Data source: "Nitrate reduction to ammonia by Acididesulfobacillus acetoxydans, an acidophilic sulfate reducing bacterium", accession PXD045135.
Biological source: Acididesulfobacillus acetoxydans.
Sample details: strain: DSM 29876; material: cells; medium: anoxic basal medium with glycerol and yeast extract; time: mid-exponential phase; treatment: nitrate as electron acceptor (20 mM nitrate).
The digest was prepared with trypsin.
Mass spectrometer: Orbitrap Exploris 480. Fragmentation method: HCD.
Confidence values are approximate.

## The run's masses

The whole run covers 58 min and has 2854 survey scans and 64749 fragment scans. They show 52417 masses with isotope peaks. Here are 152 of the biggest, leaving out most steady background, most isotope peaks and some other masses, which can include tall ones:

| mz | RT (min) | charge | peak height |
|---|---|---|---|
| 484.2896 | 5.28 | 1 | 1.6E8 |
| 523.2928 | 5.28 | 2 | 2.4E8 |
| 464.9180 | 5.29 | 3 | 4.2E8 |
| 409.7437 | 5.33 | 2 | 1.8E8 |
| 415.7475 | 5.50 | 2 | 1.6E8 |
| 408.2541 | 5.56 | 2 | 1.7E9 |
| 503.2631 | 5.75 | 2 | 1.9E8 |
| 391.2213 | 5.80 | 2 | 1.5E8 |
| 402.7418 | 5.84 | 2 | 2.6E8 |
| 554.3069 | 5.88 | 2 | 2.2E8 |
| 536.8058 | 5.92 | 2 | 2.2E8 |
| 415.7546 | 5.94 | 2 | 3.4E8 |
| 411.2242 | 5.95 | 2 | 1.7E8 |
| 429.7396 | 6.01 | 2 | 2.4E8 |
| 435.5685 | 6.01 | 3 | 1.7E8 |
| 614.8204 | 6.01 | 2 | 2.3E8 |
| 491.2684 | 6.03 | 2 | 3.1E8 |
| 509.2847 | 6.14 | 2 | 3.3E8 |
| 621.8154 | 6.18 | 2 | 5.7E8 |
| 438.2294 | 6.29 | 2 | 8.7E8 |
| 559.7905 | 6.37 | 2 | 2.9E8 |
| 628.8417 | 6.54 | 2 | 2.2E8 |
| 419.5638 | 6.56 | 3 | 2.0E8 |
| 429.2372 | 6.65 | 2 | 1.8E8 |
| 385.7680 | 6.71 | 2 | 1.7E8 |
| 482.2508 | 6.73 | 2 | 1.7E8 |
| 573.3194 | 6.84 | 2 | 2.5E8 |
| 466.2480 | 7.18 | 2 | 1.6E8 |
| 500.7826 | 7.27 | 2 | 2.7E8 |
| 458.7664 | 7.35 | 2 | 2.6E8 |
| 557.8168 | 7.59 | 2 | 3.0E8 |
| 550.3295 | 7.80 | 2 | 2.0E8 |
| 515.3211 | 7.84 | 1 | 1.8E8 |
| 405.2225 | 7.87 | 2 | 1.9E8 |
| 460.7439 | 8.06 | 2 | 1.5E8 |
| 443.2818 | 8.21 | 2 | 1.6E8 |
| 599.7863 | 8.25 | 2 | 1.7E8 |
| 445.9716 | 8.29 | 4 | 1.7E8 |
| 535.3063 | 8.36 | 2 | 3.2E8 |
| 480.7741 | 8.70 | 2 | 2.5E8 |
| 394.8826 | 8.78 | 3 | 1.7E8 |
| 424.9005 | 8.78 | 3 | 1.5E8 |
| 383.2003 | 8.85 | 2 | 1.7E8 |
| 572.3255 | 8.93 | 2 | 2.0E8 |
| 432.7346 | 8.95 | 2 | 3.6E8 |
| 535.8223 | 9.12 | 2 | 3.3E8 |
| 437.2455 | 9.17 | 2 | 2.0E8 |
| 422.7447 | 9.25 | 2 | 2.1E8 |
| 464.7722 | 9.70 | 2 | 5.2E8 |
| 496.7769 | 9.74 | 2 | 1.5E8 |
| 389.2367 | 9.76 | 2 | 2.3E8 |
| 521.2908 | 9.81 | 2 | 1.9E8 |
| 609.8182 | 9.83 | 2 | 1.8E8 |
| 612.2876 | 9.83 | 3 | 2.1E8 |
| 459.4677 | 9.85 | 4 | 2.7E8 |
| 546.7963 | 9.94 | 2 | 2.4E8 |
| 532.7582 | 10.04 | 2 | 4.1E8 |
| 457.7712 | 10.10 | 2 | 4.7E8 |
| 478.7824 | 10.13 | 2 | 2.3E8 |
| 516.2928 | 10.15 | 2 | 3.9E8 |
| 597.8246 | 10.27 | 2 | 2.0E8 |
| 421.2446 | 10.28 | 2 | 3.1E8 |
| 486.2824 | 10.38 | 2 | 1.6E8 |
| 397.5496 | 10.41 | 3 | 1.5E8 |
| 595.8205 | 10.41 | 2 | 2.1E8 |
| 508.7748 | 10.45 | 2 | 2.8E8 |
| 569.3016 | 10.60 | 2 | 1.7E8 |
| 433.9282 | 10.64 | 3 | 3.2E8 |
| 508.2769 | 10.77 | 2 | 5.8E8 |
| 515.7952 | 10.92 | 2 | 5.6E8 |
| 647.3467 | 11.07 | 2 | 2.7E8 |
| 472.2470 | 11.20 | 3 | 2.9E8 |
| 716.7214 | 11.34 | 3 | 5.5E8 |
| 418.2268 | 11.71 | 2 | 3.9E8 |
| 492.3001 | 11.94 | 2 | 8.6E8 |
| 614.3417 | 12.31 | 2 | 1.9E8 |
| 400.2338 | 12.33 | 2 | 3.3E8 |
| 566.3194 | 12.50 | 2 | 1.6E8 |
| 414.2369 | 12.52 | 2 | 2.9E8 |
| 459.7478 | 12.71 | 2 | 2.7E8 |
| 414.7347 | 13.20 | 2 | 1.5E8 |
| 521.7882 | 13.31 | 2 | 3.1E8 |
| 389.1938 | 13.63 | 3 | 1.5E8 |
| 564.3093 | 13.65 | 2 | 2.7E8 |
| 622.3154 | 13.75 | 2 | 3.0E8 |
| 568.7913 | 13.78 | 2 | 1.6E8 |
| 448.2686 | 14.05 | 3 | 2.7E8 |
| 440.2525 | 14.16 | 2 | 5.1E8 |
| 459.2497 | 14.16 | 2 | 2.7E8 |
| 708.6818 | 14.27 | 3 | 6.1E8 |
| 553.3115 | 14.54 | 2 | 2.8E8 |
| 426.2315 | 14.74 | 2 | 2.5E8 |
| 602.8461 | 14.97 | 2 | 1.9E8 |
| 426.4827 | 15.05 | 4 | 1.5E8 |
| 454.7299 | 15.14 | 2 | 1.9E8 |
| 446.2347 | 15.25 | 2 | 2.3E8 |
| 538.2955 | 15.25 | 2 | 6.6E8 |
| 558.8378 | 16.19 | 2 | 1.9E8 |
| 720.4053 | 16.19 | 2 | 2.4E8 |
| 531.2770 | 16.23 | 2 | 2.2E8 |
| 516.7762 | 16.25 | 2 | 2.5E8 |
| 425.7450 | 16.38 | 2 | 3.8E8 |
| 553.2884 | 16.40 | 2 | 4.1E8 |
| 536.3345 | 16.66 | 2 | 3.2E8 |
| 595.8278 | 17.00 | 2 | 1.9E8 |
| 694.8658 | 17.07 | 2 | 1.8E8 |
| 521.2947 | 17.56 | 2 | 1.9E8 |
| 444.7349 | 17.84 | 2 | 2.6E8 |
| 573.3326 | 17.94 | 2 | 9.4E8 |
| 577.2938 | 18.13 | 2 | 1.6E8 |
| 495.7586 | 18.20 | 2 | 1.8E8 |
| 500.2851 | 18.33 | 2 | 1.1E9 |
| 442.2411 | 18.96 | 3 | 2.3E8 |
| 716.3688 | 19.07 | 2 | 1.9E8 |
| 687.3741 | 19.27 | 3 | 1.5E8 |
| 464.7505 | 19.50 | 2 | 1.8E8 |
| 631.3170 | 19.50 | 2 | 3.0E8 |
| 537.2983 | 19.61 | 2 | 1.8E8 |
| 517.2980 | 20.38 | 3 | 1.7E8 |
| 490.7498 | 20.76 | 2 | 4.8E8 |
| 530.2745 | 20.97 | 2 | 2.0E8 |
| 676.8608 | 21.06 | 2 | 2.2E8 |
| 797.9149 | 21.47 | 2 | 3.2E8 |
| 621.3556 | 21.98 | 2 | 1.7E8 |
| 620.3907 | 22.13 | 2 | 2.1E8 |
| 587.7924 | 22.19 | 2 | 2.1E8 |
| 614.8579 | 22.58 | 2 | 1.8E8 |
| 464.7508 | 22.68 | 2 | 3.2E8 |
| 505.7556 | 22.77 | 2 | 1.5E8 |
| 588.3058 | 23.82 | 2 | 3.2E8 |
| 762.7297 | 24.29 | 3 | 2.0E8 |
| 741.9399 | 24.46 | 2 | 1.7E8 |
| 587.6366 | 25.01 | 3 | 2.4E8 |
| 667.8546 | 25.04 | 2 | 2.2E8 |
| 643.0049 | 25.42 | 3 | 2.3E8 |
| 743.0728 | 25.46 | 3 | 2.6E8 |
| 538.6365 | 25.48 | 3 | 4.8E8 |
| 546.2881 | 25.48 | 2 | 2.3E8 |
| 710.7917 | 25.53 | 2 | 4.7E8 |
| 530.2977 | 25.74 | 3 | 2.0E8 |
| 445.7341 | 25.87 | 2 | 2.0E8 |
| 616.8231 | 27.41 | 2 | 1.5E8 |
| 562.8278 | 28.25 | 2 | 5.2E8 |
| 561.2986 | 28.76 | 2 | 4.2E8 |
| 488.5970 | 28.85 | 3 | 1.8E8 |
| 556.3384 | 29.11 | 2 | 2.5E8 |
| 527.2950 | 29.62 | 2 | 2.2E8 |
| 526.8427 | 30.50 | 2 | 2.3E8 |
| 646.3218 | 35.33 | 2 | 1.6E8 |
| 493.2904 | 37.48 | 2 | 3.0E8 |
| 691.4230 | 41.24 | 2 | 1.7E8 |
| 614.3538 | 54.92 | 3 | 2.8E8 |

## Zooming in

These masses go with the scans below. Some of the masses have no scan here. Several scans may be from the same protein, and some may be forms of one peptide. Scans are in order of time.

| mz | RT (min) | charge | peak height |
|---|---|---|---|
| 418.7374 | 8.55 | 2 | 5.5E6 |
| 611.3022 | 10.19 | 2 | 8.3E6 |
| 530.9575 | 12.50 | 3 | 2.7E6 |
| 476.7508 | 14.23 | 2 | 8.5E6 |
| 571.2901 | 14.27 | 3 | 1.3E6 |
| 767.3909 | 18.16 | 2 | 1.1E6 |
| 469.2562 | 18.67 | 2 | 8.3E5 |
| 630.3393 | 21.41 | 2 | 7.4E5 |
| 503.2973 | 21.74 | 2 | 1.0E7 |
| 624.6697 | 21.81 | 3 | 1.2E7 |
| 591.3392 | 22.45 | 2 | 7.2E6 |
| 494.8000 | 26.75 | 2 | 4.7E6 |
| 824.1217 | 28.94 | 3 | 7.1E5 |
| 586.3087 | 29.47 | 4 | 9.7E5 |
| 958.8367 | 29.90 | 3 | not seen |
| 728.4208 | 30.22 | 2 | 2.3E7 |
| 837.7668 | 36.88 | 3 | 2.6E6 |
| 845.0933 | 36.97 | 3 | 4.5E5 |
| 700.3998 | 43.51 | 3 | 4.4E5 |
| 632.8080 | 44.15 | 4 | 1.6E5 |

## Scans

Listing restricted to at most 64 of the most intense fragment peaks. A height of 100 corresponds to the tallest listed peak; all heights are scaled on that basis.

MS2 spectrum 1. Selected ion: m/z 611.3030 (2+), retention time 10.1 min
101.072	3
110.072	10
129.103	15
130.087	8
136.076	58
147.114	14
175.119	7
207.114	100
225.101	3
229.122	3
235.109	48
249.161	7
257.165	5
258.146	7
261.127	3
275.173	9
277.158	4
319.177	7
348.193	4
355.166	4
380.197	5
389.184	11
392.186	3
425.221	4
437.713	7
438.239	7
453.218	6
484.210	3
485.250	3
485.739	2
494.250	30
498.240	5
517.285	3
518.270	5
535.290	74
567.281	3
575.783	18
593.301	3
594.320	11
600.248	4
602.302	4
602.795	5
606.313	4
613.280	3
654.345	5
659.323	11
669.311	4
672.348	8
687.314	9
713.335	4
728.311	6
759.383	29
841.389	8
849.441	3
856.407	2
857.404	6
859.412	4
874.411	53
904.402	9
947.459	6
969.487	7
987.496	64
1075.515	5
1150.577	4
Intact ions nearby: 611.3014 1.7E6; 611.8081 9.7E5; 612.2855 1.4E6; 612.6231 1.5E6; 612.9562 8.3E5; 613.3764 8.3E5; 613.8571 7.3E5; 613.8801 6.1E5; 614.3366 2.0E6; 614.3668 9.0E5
Annotation: 147.114 is y1 | 275.173 is y2 | 438.239 is y3 | 535.290 is y4 | 672.348 is y5 | 759.383 is y6 | 380.197 is y6^2+ | 874.411 is y7 | 437.713 is y7^2+ | 987.496 is y8 | 494.250 is y8^2+ | 575.783 is y9^2+ | 235.109 is b2 | 348.193 is b3 | 687.314 is b6 | 129.103 is y1-18 | 130.087 is y1-17 | 257.165 is y2-18 | 258.146 is y2-17 | 856.407 is y7-18 | 969.487 is y8-18 | 485.250 is y8-18^2+ | 485.739 is y8-17^2+ | 207.114 is a2 | 659.323 is a6 | 602.302 is precursor-18^2+ | 225.101 is int(SH) | 229.122 is int(LD) | 249.161 is int(YL-28) | 261.127 is int(PY) | 277.158 is int(YL) | 389.184 is int(PYQ) | 392.186 is int(YLD) | 101.072 is imm Q | 110.072 is imm H | 136.076 is imm Y
First choice: AYLDSHPYQK, very strong, 99%
Source protein: Bacterial extracellular solute-binding protein (DEACI_4041, A0A8S0W5J7)

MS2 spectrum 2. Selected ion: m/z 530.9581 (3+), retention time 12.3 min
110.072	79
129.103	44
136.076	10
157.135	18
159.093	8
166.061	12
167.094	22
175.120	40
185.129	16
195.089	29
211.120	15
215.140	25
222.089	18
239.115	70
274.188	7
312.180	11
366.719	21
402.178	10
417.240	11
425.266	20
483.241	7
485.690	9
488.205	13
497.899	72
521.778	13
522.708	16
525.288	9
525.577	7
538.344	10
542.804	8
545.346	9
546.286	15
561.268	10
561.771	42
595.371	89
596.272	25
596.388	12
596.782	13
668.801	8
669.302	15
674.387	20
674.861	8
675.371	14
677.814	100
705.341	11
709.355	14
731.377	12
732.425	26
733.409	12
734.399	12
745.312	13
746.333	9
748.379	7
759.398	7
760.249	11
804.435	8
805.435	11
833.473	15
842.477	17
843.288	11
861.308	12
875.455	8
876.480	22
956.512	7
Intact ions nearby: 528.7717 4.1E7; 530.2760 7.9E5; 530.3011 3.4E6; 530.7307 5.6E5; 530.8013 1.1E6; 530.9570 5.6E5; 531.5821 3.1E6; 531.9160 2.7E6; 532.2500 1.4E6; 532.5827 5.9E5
Annotation: 175.120 is y1 | 545.346 is y4 | 674.387 is y5 | 842.477 is y7 | 956.512 is y8 | 542.804 is y9^2+ | 674.861 is y11^2+ | 731.377 is b6-18 | 215.140 is a2 | 525.288 is precursor-17^3+ | 136.076 is imm Y
First choice: EITYKNPAELEKR, strong, 90%
Source protein: Methyltransferase domain protein (DEACI_2052, A0A8S0XD67)

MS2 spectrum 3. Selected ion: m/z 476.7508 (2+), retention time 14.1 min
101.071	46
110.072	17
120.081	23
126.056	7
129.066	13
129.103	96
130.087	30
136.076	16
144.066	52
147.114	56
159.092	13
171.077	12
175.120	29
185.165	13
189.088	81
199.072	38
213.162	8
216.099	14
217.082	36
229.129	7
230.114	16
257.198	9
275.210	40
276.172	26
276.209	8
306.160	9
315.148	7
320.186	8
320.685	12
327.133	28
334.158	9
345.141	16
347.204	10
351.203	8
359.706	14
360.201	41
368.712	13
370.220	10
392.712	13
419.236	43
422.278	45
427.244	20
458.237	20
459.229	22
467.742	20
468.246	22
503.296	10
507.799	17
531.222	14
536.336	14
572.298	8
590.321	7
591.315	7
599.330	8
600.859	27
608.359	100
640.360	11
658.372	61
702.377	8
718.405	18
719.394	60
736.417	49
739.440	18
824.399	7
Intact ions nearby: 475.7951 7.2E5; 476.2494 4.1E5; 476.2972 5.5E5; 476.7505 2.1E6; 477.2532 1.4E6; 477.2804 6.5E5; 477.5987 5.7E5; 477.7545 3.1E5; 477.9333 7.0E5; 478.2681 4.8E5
Annotation: 147.114 is y1 | 275.210 is y2 | 422.278 is y3 | 608.359 is y4 | 736.417 is y5 | 368.712 is y5^2+ | 419.236 is y6^2+ | 217.082 is b2 | 345.141 is b3 | 531.222 is b4 | 129.103 is y1-18 | 130.087 is y1-17 | 257.198 is y2-18 | 719.394 is y5-17 | 360.201 is y5-17^2+ | 199.072 is b2-18 | 327.133 is b3-18 | 189.088 is a2 | 467.742 is precursor-18^2+ | 230.114 is int(TQ) | 276.172 is int(FK) | 306.160 is int(WF-28) | 315.148 is int(QW) | 334.158 is int(WF) | 101.071 is imm Q | 120.081 is imm F | 159.092 is imm W | 468.246 is precursor-18^2+ M+1
First choice: DTQWFKK, very strong, 99%
Source protein: Methyltransferase domain protein (DEACI_2052, A0A8S0XD67)

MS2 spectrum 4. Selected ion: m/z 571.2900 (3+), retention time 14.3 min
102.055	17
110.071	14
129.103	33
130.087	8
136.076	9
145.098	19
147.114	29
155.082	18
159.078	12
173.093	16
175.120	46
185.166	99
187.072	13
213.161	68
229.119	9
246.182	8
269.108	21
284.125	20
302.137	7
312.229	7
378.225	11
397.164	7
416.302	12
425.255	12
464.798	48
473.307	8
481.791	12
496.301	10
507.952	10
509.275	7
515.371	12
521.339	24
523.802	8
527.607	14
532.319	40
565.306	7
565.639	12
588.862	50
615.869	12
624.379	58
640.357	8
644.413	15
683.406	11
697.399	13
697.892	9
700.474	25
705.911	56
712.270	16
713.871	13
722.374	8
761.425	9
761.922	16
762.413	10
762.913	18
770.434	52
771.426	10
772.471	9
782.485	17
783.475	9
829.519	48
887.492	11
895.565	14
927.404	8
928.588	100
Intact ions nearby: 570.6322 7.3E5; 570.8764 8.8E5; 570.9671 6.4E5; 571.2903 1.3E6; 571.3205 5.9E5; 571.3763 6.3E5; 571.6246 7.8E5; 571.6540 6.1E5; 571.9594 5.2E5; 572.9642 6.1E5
Annotation: 175.120 is y1 | 416.302 is y3 | 515.371 is y4 | 644.413 is y5 | 772.471 is y6 | 887.492 is y7 | 722.374 is y12^2+ | 527.607 is y13^3+ | 269.108 is b2 | 397.164 is b3 | 712.270 is b6 | 378.225 is y6-17^2+ | 713.871 is y12-17^2+ | 102.055 is imm E | 110.071 is imm H
First choice: MHQEADLDQEVLKR, strong, 90%
Source protein: Methyltransferase domain protein (DEACI_2052, A0A8S0XD67)
Probably co-isolated: VIVEKVNIVK, 2+, precursor 570.87. Ions: 147.114 is y1 | 213.161 is b2 | 246.182 is y2 | 312.229 is b3 | 473.307 is y4 | 700.474 is y6 | 782.485 is b7 | 829.519 is y7 | 895.565 is b8 | 928.588 is y8

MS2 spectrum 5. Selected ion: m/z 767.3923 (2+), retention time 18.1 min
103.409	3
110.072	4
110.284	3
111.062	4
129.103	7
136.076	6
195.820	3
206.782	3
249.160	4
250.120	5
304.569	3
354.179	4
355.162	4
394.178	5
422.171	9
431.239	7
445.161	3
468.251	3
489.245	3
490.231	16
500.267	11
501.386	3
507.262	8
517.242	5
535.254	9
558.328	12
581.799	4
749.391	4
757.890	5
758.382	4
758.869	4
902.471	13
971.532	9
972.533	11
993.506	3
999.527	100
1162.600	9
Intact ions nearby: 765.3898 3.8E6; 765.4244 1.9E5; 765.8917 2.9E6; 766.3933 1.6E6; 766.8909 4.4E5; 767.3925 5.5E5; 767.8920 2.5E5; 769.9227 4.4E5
Annotation: 431.239 is y4 | 902.471 is y9 | 999.527 is y10 | 500.267 is y10^2+ | 1162.600 is y11 | 581.799 is y11^2+ | 535.254 is b5 | 354.179 is b4-18 | 355.162 is b4-17 | 517.242 is b5-18 | 507.262 is a5 | 758.382 is precursor-18^2+ | 422.171 is int(GSNY) | 136.076 is imm Y
First choice: LGSNYPGETALGAQR, strong, 90%
Source protein: Bacterial extracellular solute-binding protein (DEACI_4041, A0A8S0W5J7)

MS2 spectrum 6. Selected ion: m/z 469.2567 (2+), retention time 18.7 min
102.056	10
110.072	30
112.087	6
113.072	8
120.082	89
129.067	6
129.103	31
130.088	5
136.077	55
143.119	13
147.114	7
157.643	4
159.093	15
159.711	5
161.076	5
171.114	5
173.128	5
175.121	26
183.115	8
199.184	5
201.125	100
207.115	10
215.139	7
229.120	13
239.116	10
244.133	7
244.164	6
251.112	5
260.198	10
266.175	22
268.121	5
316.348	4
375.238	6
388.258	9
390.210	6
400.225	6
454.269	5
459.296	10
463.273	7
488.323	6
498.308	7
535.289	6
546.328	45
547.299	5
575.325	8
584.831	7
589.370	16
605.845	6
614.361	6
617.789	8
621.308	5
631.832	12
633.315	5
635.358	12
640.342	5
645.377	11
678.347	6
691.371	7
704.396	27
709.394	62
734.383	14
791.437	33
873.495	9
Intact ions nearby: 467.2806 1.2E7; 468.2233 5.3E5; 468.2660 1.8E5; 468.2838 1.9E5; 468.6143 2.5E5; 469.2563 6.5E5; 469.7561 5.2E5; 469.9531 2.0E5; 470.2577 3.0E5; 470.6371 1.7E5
Annotation: 147.114 is y1 | 260.198 is y2 | 388.258 is y4 | 459.296 is y5 | 546.328 is y6 | 709.394 is y7 | 229.120 is b2 | 129.103 is y1-18 | 130.088 is y1-17 | 201.125 is a2 | 136.077 is imm Y
First choice: DLYSAGALK, very strong, 99%
Source protein: Bacterial extracellular solute-binding protein (DEACI_4041, A0A8S0W5J7)

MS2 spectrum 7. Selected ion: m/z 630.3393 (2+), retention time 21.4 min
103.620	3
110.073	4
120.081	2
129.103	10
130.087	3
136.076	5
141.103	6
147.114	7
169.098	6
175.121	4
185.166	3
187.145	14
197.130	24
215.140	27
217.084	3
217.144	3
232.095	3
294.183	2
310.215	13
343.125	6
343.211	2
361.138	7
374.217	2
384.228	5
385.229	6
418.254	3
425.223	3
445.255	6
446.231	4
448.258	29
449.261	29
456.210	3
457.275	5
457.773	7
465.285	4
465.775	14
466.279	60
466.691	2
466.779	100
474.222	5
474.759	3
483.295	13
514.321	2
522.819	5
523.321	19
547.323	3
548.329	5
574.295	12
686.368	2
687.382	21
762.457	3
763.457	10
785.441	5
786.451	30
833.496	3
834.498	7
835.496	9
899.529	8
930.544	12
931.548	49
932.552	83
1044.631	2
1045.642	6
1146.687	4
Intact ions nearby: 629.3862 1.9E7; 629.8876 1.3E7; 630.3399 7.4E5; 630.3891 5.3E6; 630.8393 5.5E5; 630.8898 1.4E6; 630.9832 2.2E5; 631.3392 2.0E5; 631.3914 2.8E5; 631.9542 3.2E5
Annotation: 175.121 is y1 | 374.217 is y4 | 445.255 is y5 | 574.295 is y6 | 687.382 is y7 | 786.451 is y8 | 899.529 is y9 | 232.095 is b3 | 361.138 is b4 | 474.222 is b5 | 686.368 is b7 | 343.125 is b4-18 | 456.210 is b5-18
First choice: SGSEIVLEAAGAR, strong, 90%
Source protein: Glycerate 3-kinase (DEACI_0356, A0A8S0X0B1)
Probably co-isolated: ITIPASKVPGFK, 2+, precursor 629.39. Ions: 147.114 is y1 | 215.140 is b2 | 294.183 is y2 | 448.258 is y4 | 762.457 is y7 | 833.496 is y8 | 930.544 is y9

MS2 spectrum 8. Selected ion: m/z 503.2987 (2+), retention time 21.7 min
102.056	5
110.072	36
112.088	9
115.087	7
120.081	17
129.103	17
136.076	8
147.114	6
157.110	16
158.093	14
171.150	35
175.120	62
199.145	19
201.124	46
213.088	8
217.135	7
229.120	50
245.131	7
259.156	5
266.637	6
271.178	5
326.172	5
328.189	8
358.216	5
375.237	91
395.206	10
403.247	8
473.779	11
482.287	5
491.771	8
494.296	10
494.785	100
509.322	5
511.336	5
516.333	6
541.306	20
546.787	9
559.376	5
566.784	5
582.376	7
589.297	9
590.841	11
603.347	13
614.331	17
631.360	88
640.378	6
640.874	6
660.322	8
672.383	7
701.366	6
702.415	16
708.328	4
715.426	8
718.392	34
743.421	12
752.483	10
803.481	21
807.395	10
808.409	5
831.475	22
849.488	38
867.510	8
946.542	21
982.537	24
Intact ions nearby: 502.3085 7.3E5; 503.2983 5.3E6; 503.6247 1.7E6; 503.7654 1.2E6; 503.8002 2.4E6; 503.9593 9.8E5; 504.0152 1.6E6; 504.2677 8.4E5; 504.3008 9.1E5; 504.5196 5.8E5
Annotation: 175.120 is y1 | 375.237 is y3 | 603.347 is y5 | 702.415 is y6 | 849.488 is y7 | 403.247 is b3 | 516.333 is b4 | 631.360 is b5 | 718.392 is b6 | 831.475 is b7 | 157.110 is y1-18 | 158.093 is y1-17 | 271.178 is y2-17 | 614.331 is b5-17 | 701.366 is b6-17 | 803.481 is a7 | 494.296 is precursor-18^2+ | 494.785 is precursor-17^2+ | 201.124 is int(SL) | 112.088 is imm R-17 | 120.081 is imm F
First choice: RFVLDSLR, very strong, 99%
Source protein: Methyltransferase domain protein (DEACI_2052, A0A8S0XD67)
Probably co-isolated: VEVVVDDGIAHVKK, 3+, precursor 503.29. Ions: 147.114 is y1 | 229.120 is b2 | 328.189 is b3 | 511.336 is y4 | 582.376 is y5 | 752.483 is y7 | 867.510 is y8 | 982.537 is y9

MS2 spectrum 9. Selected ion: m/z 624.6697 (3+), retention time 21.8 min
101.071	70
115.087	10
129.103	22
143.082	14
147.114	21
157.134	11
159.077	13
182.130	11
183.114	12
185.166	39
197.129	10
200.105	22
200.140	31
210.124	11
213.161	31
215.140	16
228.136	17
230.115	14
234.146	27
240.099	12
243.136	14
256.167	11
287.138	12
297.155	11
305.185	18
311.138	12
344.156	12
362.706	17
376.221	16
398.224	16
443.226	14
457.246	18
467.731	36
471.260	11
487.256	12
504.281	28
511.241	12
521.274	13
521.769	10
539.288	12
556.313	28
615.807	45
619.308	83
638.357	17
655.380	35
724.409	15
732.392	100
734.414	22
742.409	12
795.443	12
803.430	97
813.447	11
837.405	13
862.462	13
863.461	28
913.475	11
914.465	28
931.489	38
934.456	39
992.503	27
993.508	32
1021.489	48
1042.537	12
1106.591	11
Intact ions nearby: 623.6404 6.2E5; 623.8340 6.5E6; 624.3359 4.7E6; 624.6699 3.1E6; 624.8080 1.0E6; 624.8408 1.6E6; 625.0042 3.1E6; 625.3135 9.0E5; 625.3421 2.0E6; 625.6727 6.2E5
Annotation: 147.114 is y1 | 234.146 is y2 | 305.185 is y3 | 376.221 is y4 | 504.281 is y5 | 619.308 is y6 | 732.392 is y7 | 803.430 is y8 | 931.489 is y9 | 213.161 is b2 | 556.313 is b5 | 655.380 is b6 | 742.409 is b7 | 813.447 is b8 | 129.103 is y1-18 | 487.256 is y5-17 | 913.475 is y9-18 | 914.465 is y9-17 | 457.246 is y9-18^2+ | 521.274 is y10-18^2+ | 521.769 is y10-17^2+ | 539.288 is b5-17 | 638.357 is b6-17 | 724.409 is b7-18 | 795.443 is b8-18 | 185.166 is a2 | 115.087 is int(AA-28) | 143.082 is int(AA) | 159.077 is int(SA) | 197.129 is int(LT-18) | 200.105 is int(AQ) | 215.140 is int(LT) | 230.115 is int(TQ) | 287.138 is int(SAQ) | 344.156 is int(TQN) | 443.226 is int(TQNV) | 101.071 is imm Q
First choice: VLTQNVSAQQALDQAASK, very strong, 99%
Source protein: Bacterial extracellular solute-binding protein (DEACI_4041, A0A8S0W5J7)

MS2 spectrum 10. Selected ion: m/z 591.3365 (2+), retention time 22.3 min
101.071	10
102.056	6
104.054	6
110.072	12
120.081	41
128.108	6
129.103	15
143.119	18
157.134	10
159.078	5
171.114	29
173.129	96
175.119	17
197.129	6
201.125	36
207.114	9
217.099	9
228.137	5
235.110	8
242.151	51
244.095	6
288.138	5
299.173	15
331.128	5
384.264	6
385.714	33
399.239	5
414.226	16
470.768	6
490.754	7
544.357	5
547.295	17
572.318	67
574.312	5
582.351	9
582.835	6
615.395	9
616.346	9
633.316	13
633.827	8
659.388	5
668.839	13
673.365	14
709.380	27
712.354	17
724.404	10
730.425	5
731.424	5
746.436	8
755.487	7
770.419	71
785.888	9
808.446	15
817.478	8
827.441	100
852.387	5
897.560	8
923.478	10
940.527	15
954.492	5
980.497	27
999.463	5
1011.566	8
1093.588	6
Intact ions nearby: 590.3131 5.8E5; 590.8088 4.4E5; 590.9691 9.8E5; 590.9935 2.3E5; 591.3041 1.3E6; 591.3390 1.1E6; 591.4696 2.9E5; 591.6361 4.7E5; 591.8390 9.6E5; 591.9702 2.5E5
Annotation: 175.119 is y1 | 616.346 is y6 | 673.365 is y7 | 770.419 is y8 | 385.714 is y8^2+ | 827.441 is y9 | 414.226 is y9^2+ | 940.527 is y10 | 470.768 is y10^2+ | 1011.566 is y11 | 171.114 is b2 | 242.151 is b3 | 143.119 is a2 | 102.056 is imm E
First choice: GLALGPGGAELAR, very strong, 99%
Source protein: Glycerate 3-kinase (DEACI_0356, A0A8S0X0B1)
Probably co-isolated: TVFSAGDLGDVHPNSVR, 3+, precursor 590.97. Ions: 201.125 is b2 | 572.318 is y5 | 709.380 is y6 | 808.446 is y7 | 923.478 is y8 | 980.497 is y9 | 1093.588 is y10

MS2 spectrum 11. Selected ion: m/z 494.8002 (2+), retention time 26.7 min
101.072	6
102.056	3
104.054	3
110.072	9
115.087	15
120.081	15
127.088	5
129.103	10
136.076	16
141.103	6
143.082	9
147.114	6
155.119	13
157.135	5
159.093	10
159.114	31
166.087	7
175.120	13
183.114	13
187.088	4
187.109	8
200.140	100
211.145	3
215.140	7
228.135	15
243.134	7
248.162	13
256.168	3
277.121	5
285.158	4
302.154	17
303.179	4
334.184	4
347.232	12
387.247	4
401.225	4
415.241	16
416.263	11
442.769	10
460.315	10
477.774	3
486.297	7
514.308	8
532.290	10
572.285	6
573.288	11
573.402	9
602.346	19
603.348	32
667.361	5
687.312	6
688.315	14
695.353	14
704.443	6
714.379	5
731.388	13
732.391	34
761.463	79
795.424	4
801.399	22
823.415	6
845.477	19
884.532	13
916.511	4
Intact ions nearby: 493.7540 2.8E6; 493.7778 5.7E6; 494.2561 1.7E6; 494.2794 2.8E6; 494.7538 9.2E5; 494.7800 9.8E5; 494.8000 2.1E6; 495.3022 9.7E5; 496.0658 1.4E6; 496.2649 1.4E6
Annotation: 147.114 is y1 | 248.162 is y2 | 347.232 is y3 | 460.315 is y4 | 573.402 is y5 | 704.443 is y6 | 761.463 is y7 | 228.135 is b2 | 285.158 is b3 | 129.103 is y1-18 | 200.140 is a2 | 302.154 is int(IGM) | 415.241 is int(IGML) | 104.054 is imm M
First choice: NIGMLLVTK, very strong, 99%
Source protein: Dipicolinic acid synthetase, subunit B (DEACI_0974, A0A8S0VY25)
Probably co-isolated: AALEWLQR, 2+, precursor 493.78. Ions: 143.082 is b2 | 175.120 is y1 | 256.168 is b3 | 303.179 is y2 | 416.263 is y3 | 602.346 is y4 | 731.388 is y5

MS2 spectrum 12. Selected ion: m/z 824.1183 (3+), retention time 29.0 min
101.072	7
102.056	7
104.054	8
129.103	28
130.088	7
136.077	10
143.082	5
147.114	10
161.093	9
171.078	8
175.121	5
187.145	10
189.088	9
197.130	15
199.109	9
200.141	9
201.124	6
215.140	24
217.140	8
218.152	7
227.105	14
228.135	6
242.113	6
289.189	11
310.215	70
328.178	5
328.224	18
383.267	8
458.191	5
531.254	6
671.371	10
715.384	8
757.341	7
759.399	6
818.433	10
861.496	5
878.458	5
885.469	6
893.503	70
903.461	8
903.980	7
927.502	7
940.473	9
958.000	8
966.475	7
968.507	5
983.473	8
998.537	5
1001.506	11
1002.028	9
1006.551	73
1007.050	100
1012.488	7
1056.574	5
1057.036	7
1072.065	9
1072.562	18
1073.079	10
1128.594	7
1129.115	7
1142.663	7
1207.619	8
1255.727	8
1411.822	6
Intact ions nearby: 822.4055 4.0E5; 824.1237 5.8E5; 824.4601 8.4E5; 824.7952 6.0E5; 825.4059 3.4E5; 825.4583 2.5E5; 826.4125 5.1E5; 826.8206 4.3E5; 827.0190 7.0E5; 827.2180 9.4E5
Annotation: 147.114 is y1 | 218.152 is y2 | 289.189 is y3 | 1142.663 is y11 | 1255.727 is y12 | 1411.822 is y14 | 893.503 is y17^2+ | 1006.551 is y19^2+ | 1072.065 is y20^2+ | 1128.594 is y21^2+ | 215.140 is b2 | 328.224 is b3 | 129.103 is y1-18 | 130.088 is y1-17 | 200.141 is y2-18 | 201.124 is y2-17 | 197.130 is b2-18 | 310.215 is b3-18 | 878.458 is b8-18 | 187.145 is a2 | 818.433 is precursor-17^3+ | 143.082 is int(AA) | 199.109 is int(PE-28) | 227.105 is int(PE) | 101.072 is imm Q | 102.056 is imm E | 104.054 is imm M | 136.077 is imm Y | 1007.050 is y19^2+ M+1 | 1072.562 is y20^2+ M+1
First choice: ITLMPEPNYGVLQQKEVAAVAAK, very strong, 99%
Source protein: Bacterial extracellular solute-binding protein (DEACI_4041, A0A8S0W5J7)

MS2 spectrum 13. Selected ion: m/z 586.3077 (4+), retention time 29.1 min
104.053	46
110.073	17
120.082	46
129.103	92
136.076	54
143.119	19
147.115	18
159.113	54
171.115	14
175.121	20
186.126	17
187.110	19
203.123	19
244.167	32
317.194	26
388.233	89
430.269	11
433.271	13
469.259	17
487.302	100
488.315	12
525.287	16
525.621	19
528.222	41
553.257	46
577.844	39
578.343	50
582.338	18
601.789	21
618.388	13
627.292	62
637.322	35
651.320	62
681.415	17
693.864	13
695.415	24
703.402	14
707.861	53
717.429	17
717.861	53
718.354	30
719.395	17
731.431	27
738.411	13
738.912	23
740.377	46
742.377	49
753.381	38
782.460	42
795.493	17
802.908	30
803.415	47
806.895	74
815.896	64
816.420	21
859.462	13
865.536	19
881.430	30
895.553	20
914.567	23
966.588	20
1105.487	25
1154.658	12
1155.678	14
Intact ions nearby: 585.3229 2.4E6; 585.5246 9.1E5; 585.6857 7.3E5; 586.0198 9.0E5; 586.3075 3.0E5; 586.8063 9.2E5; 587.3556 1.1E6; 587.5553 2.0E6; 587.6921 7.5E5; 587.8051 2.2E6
Annotation: 147.115 is y1 | 795.493 is y7 | 577.844 is y10^2+ | 738.411 is y13^2+ | 187.110 is b2 | 129.103 is y1-18 | 159.113 is a2 | 104.053 is imm M | 110.073 is imm H | 120.082 is imm F | 136.076 is imm Y | 578.343 is y10^2+ M+1
First choice: SVFDMSTVASYPYVVHAVNKK, strong, 90%
Source protein: Bacterial extracellular solute-binding protein (DEACI_4041, A0A8S0W5J7)
Probably co-isolated: HGADFVLVAPNRIDYMDVSPK, 4+, precursor 586.80. Ions: 244.167 is y2 | 430.269 is y4 | 528.222 is b5 | 627.292 is b6 | 740.377 is b7

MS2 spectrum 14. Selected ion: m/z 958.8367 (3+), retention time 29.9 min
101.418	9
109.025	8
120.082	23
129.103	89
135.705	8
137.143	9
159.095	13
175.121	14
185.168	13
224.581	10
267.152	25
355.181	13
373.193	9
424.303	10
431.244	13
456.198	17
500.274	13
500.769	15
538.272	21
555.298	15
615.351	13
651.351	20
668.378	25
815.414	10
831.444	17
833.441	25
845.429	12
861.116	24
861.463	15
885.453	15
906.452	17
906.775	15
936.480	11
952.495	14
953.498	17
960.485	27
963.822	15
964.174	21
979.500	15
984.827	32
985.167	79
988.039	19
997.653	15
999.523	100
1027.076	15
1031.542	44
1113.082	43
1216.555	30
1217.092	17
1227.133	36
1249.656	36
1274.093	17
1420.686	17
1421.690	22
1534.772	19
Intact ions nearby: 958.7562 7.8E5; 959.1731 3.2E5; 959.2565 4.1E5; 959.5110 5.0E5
Relative to scan 5, this peptide measures about 1340.72 Da heavier. The peaks in common include that scan's y4, y10 and y10^2+.
Annotation: 175.121 is y1 | 431.244 is y4 | 615.351 is y6 | 999.523 is y10 | 500.274 is y10^2+ | 1420.686 is y14 | 831.444 is y16^2+ | 538.272 is b4 | 651.351 is b5 | 885.453 is y9-17 | 267.152 is a2 | 120.082 is imm F | 1421.690 is y14 M+1
First choice: FFKDLYSAGALKLGSNYPGETALGAQR, strong, 90%
Source protein: Bacterial extracellular solute-binding protein (DEACI_4041, A0A8S0W5J7)

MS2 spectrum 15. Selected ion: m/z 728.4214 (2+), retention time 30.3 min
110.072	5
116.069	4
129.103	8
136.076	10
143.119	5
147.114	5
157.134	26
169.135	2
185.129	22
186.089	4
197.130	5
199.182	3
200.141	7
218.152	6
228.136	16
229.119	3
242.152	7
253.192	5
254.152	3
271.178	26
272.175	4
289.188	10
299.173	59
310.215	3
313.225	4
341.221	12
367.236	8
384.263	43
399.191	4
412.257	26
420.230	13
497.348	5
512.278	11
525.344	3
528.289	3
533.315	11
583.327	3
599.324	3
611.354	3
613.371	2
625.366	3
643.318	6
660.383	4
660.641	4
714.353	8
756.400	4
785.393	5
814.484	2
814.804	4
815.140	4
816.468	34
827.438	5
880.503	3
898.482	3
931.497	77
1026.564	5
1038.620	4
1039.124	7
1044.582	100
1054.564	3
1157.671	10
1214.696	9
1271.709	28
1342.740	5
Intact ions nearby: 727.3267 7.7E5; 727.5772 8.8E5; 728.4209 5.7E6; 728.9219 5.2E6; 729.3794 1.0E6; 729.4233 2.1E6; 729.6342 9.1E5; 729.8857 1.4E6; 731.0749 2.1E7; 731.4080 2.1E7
Annotation: 147.114 is y1 | 218.152 is y2 | 289.188 is y3 | 420.230 is y4 | 533.315 is y5 | 816.468 is y8 | 931.497 is y9 | 1044.582 is y10 | 1157.671 is y11 | 1214.696 is y12 | 1271.709 is y13 | 1342.740 is y14 | 185.129 is b2 | 242.152 is b3 | 299.173 is b4 | 412.257 is b5 | 525.344 is b6 | 129.103 is y1-18 | 200.141 is y2-18 | 271.178 is y3-18 | 1026.564 is y10-18 | 157.134 is a2 | 384.263 is a5 | 497.348 is a6 | 169.135 is int(PV-28) | 186.089 is int(AGG) | 197.130 is int(PV) | 228.136 is int(GGI) | 229.119 is int(ID) | 310.215 is int(PVL) | 341.221 is int(GGII) | 399.191 is int(DSPV) | 583.327 is int(PVLMAA)
First choice: LAGGIIDSPVLMAAK, very strong, 99%
Source protein: Dipicolinic acid synthetase, subunit B (DEACI_0974, A0A8S0VY25)

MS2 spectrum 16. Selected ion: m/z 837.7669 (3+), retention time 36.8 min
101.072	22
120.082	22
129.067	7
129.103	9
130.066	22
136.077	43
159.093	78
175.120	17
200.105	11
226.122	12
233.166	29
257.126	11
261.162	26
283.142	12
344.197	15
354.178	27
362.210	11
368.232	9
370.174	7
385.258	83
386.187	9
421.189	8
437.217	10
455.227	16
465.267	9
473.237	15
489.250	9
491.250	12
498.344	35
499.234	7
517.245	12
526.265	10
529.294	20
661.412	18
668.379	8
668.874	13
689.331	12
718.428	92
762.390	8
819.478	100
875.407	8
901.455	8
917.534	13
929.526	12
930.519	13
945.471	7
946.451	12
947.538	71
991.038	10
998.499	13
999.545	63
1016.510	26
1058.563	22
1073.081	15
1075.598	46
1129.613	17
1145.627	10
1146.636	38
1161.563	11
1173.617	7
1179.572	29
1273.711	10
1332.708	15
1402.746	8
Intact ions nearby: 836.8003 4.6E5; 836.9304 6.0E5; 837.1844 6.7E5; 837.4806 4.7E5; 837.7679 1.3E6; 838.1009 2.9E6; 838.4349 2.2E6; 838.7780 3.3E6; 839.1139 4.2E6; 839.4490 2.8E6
Annotation: 175.120 is y1 | 385.258 is y3 | 498.344 is y4 | 661.412 is y5 | 718.428 is y6 | 819.478 is y7 | 947.538 is y8 | 1075.598 is y9 | 1146.636 is y10 | 1332.708 is y11 | 261.162 is b2 | 362.210 is b3 | 491.250 is b4 | 945.471 is b8 | 1016.510 is b9 | 1179.572 is b10 | 368.232 is y3-17 | 929.526 is y8-18 | 930.519 is y8-17 | 465.267 is y8-18^2+ | 1058.563 is y9-17 | 529.294 is y9-18^2+ | 1129.613 is y10-17 | 1173.617 is y20-18^2+ | 344.197 is b3-18 | 473.237 is b4-18 | 998.499 is b9-18 | 1161.563 is b10-18 | 233.166 is a2 | 200.105 is int(AQ) | 226.122 is int(PQ) | 257.126 is int(QQ) | 354.178 is int(PQQ) | 386.187 is int(WAQ) | 421.189 is int(AYW) | 455.227 is int(PQQT) | 526.265 is int(PQQTA) | 689.331 is int(PQQTAY) | 101.072 is imm Q | 120.082 is imm F | 136.077 is imm Y | 159.093 is imm W
First choice: FLTEPQQTAYWAQQTGYLPIR, very strong, 99%
Source protein: Bacterial extracellular solute-binding protein (DEACI_4041, A0A8S0W5J7)

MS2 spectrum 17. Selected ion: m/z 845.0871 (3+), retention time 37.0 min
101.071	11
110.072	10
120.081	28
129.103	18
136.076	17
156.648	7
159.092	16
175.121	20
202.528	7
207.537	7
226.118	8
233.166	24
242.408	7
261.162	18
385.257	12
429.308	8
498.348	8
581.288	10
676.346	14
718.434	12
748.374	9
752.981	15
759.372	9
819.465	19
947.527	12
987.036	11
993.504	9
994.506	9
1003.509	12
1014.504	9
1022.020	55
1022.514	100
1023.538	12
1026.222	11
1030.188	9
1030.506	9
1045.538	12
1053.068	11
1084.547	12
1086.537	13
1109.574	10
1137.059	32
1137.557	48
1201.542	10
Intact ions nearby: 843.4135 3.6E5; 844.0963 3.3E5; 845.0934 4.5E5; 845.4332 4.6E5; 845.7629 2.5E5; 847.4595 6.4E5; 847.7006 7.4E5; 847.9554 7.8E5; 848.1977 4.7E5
Relative to scan 16, this peptide measures about 21.96 Da heavier. The peaks in common include that scan's b2, y1, y3, y4, y6, y7 and y8. Moved by the same mass: that scan's b10 to 1201.542.
Annotation: 175.121 is y1 | 385.257 is y3 | 498.348 is y4 | 718.434 is y6 | 819.465 is y7 | 947.527 is y8 | 748.374 is y12^2+ | 1086.537 is y18^2+ | 1137.059 is y19^2+ | 261.162 is b2 | 1201.542 is b10 | 233.166 is a2 | 101.071 is imm Q | 120.081 is imm F | 136.076 is imm Y | 159.092 is imm W | 1137.557 is y19^2+ M+1
First choice: FLTEPQQTAYWAQQTGYLPIR, carrying a sodium ion in place of a proton (+21.982 Da) at an undetermined site, strong, 90%
Source protein: Bacterial extracellular solute-binding protein (DEACI_4041, A0A8S0W5J7)

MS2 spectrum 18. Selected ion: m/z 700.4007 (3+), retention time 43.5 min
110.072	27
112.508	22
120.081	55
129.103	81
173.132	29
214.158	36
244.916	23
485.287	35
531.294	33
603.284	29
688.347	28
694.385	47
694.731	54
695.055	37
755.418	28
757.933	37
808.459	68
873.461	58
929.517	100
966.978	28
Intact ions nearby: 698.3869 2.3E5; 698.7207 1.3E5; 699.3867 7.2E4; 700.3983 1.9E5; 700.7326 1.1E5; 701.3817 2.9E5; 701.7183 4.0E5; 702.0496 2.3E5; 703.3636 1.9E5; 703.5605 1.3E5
Annotation: 485.287 is y4 | 757.933 is y13^2+ | 808.459 is y14^2+ | 929.517 is y16^2+ | 694.385 is b12^2+ | 214.158 is a2 | 694.731 is precursor-17^3+ | 120.081 is imm F
First choice: QILETVFSRIEANLPVNR, strong, 85%; or another sequence or form, very weak, 15%
Source protein: Methyltransferase domain protein (DEACI_2052, A0A8S0XD67)

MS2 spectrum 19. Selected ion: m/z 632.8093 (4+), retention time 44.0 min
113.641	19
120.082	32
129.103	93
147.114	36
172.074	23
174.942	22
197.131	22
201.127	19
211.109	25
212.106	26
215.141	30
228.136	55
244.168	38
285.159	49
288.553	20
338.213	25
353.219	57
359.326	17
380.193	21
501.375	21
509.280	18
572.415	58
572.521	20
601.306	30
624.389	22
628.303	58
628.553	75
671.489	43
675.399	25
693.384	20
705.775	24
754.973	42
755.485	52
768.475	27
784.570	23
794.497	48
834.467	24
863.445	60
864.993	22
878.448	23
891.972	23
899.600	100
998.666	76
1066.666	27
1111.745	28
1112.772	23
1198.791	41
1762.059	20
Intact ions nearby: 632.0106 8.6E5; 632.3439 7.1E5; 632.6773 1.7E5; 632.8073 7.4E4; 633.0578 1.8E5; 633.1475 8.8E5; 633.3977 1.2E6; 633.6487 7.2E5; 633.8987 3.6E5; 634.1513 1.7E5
Annotation: no assignments
First choice: no reliable match
Some peaks fit a peptide that may have been co-isolated: LNGLAVRVPTPNVSLVDLVAILKK, 4+, precursor 633.15. Ions: 147.114 is y1 | 228.136 is b2 | 501.375 is y4 | 572.415 is y5 | 784.570 is y7 | 998.666 is y9 | 1111.745 is y10

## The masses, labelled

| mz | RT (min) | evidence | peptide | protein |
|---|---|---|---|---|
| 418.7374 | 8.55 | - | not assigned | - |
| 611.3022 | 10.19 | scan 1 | AYLDSHPYQK | Bacterial extracellular solute-binding protein (A0A8S0W5J7) |
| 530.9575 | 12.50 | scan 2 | EITYKNPAELEKR | Methyltransferase domain protein (A0A8S0XD67) |
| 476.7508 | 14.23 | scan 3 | DTQWFKK | Methyltransferase domain protein (A0A8S0XD67) |
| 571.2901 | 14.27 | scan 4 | MHQEADLDQEVLKR | Methyltransferase domain protein (A0A8S0XD67) |
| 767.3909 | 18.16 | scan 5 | LGSNYPGETALGAQR | Bacterial extracellular solute-binding protein (A0A8S0W5J7) |
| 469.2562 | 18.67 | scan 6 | DLYSAGALK | Bacterial extracellular solute-binding protein (A0A8S0W5J7) |
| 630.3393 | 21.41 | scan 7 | SGSEIVLEAAGAR | Glycerate 3-kinase (A0A8S0X0B1) |
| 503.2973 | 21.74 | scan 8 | RFVLDSLR | Methyltransferase domain protein (A0A8S0XD67) |
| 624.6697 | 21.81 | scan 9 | VLTQNVSAQQALDQAASK | Bacterial extracellular solute-binding protein (A0A8S0W5J7) |
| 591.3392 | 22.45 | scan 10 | GLALGPGGAELAR | Glycerate 3-kinase (A0A8S0X0B1) |
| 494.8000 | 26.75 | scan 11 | NIGMLLVTK | Dipicolinic acid synthetase, subunit B (A0A8S0VY25) |
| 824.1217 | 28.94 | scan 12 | ITLMPEPNYGVLQQKEVAAVAAK | Bacterial extracellular solute-binding protein (A0A8S0W5J7) |
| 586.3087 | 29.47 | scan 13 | SVFDMSTVASYPYVVHAVNKK | Bacterial extracellular solute-binding protein (A0A8S0W5J7) |
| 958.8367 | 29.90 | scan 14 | FFKDLYSAGALKLGSNYPGETALGAQR | Bacterial extracellular solute-binding protein (A0A8S0W5J7) |
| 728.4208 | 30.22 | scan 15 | LAGGIIDSPVLMAAK | Dipicolinic acid synthetase, subunit B (A0A8S0VY25) |
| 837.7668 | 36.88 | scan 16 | FLTEPQQTAYWAQQTGYLPIR | Bacterial extracellular solute-binding protein (A0A8S0W5J7) |
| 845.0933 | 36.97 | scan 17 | FLTEPQQTAYWAQQTGYLPIR, carrying a sodium ion in place of a proton (+21.982 Da) at an undetermined site | Bacterial extracellular solute-binding protein (A0A8S0W5J7) |
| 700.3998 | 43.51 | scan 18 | QILETVFSRIEANLPVNR | Methyltransferase domain protein (A0A8S0XD67) |
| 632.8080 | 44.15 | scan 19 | not assigned | - |

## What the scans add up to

- Scans 1, 5, 6, 9, 12, 13, 14, 16 and 17: 8 peptides of Bacterial extracellular solute-binding protein (DEACI_4041, A0A8S0W5J7). These scans cover residues 74-96, 251-298, 342-362, 371-380 and 412-429 of its 438 residues.
- Scans 2, 3, 4, 8 and 18: 5 peptides of Methyltransferase domain protein (DEACI_2052, A0A8S0XD67). These scans cover residues 237-244, 327-339, 373-390 and 585-605 of its 652 residues.
- Scans 7 and 10: 2 peptides of Glycerate 3-kinase (DEACI_0356, A0A8S0X0B1). These scans cover residues 158-170 and 267-279 of its 383 residues.
- Scans 11 and 15: 2 peptides of Dipicolinic acid synthetase, subunit B (DEACI_0974, A0A8S0VY25). These scans cover residues 101-115 and 140-148 of its 196 residues.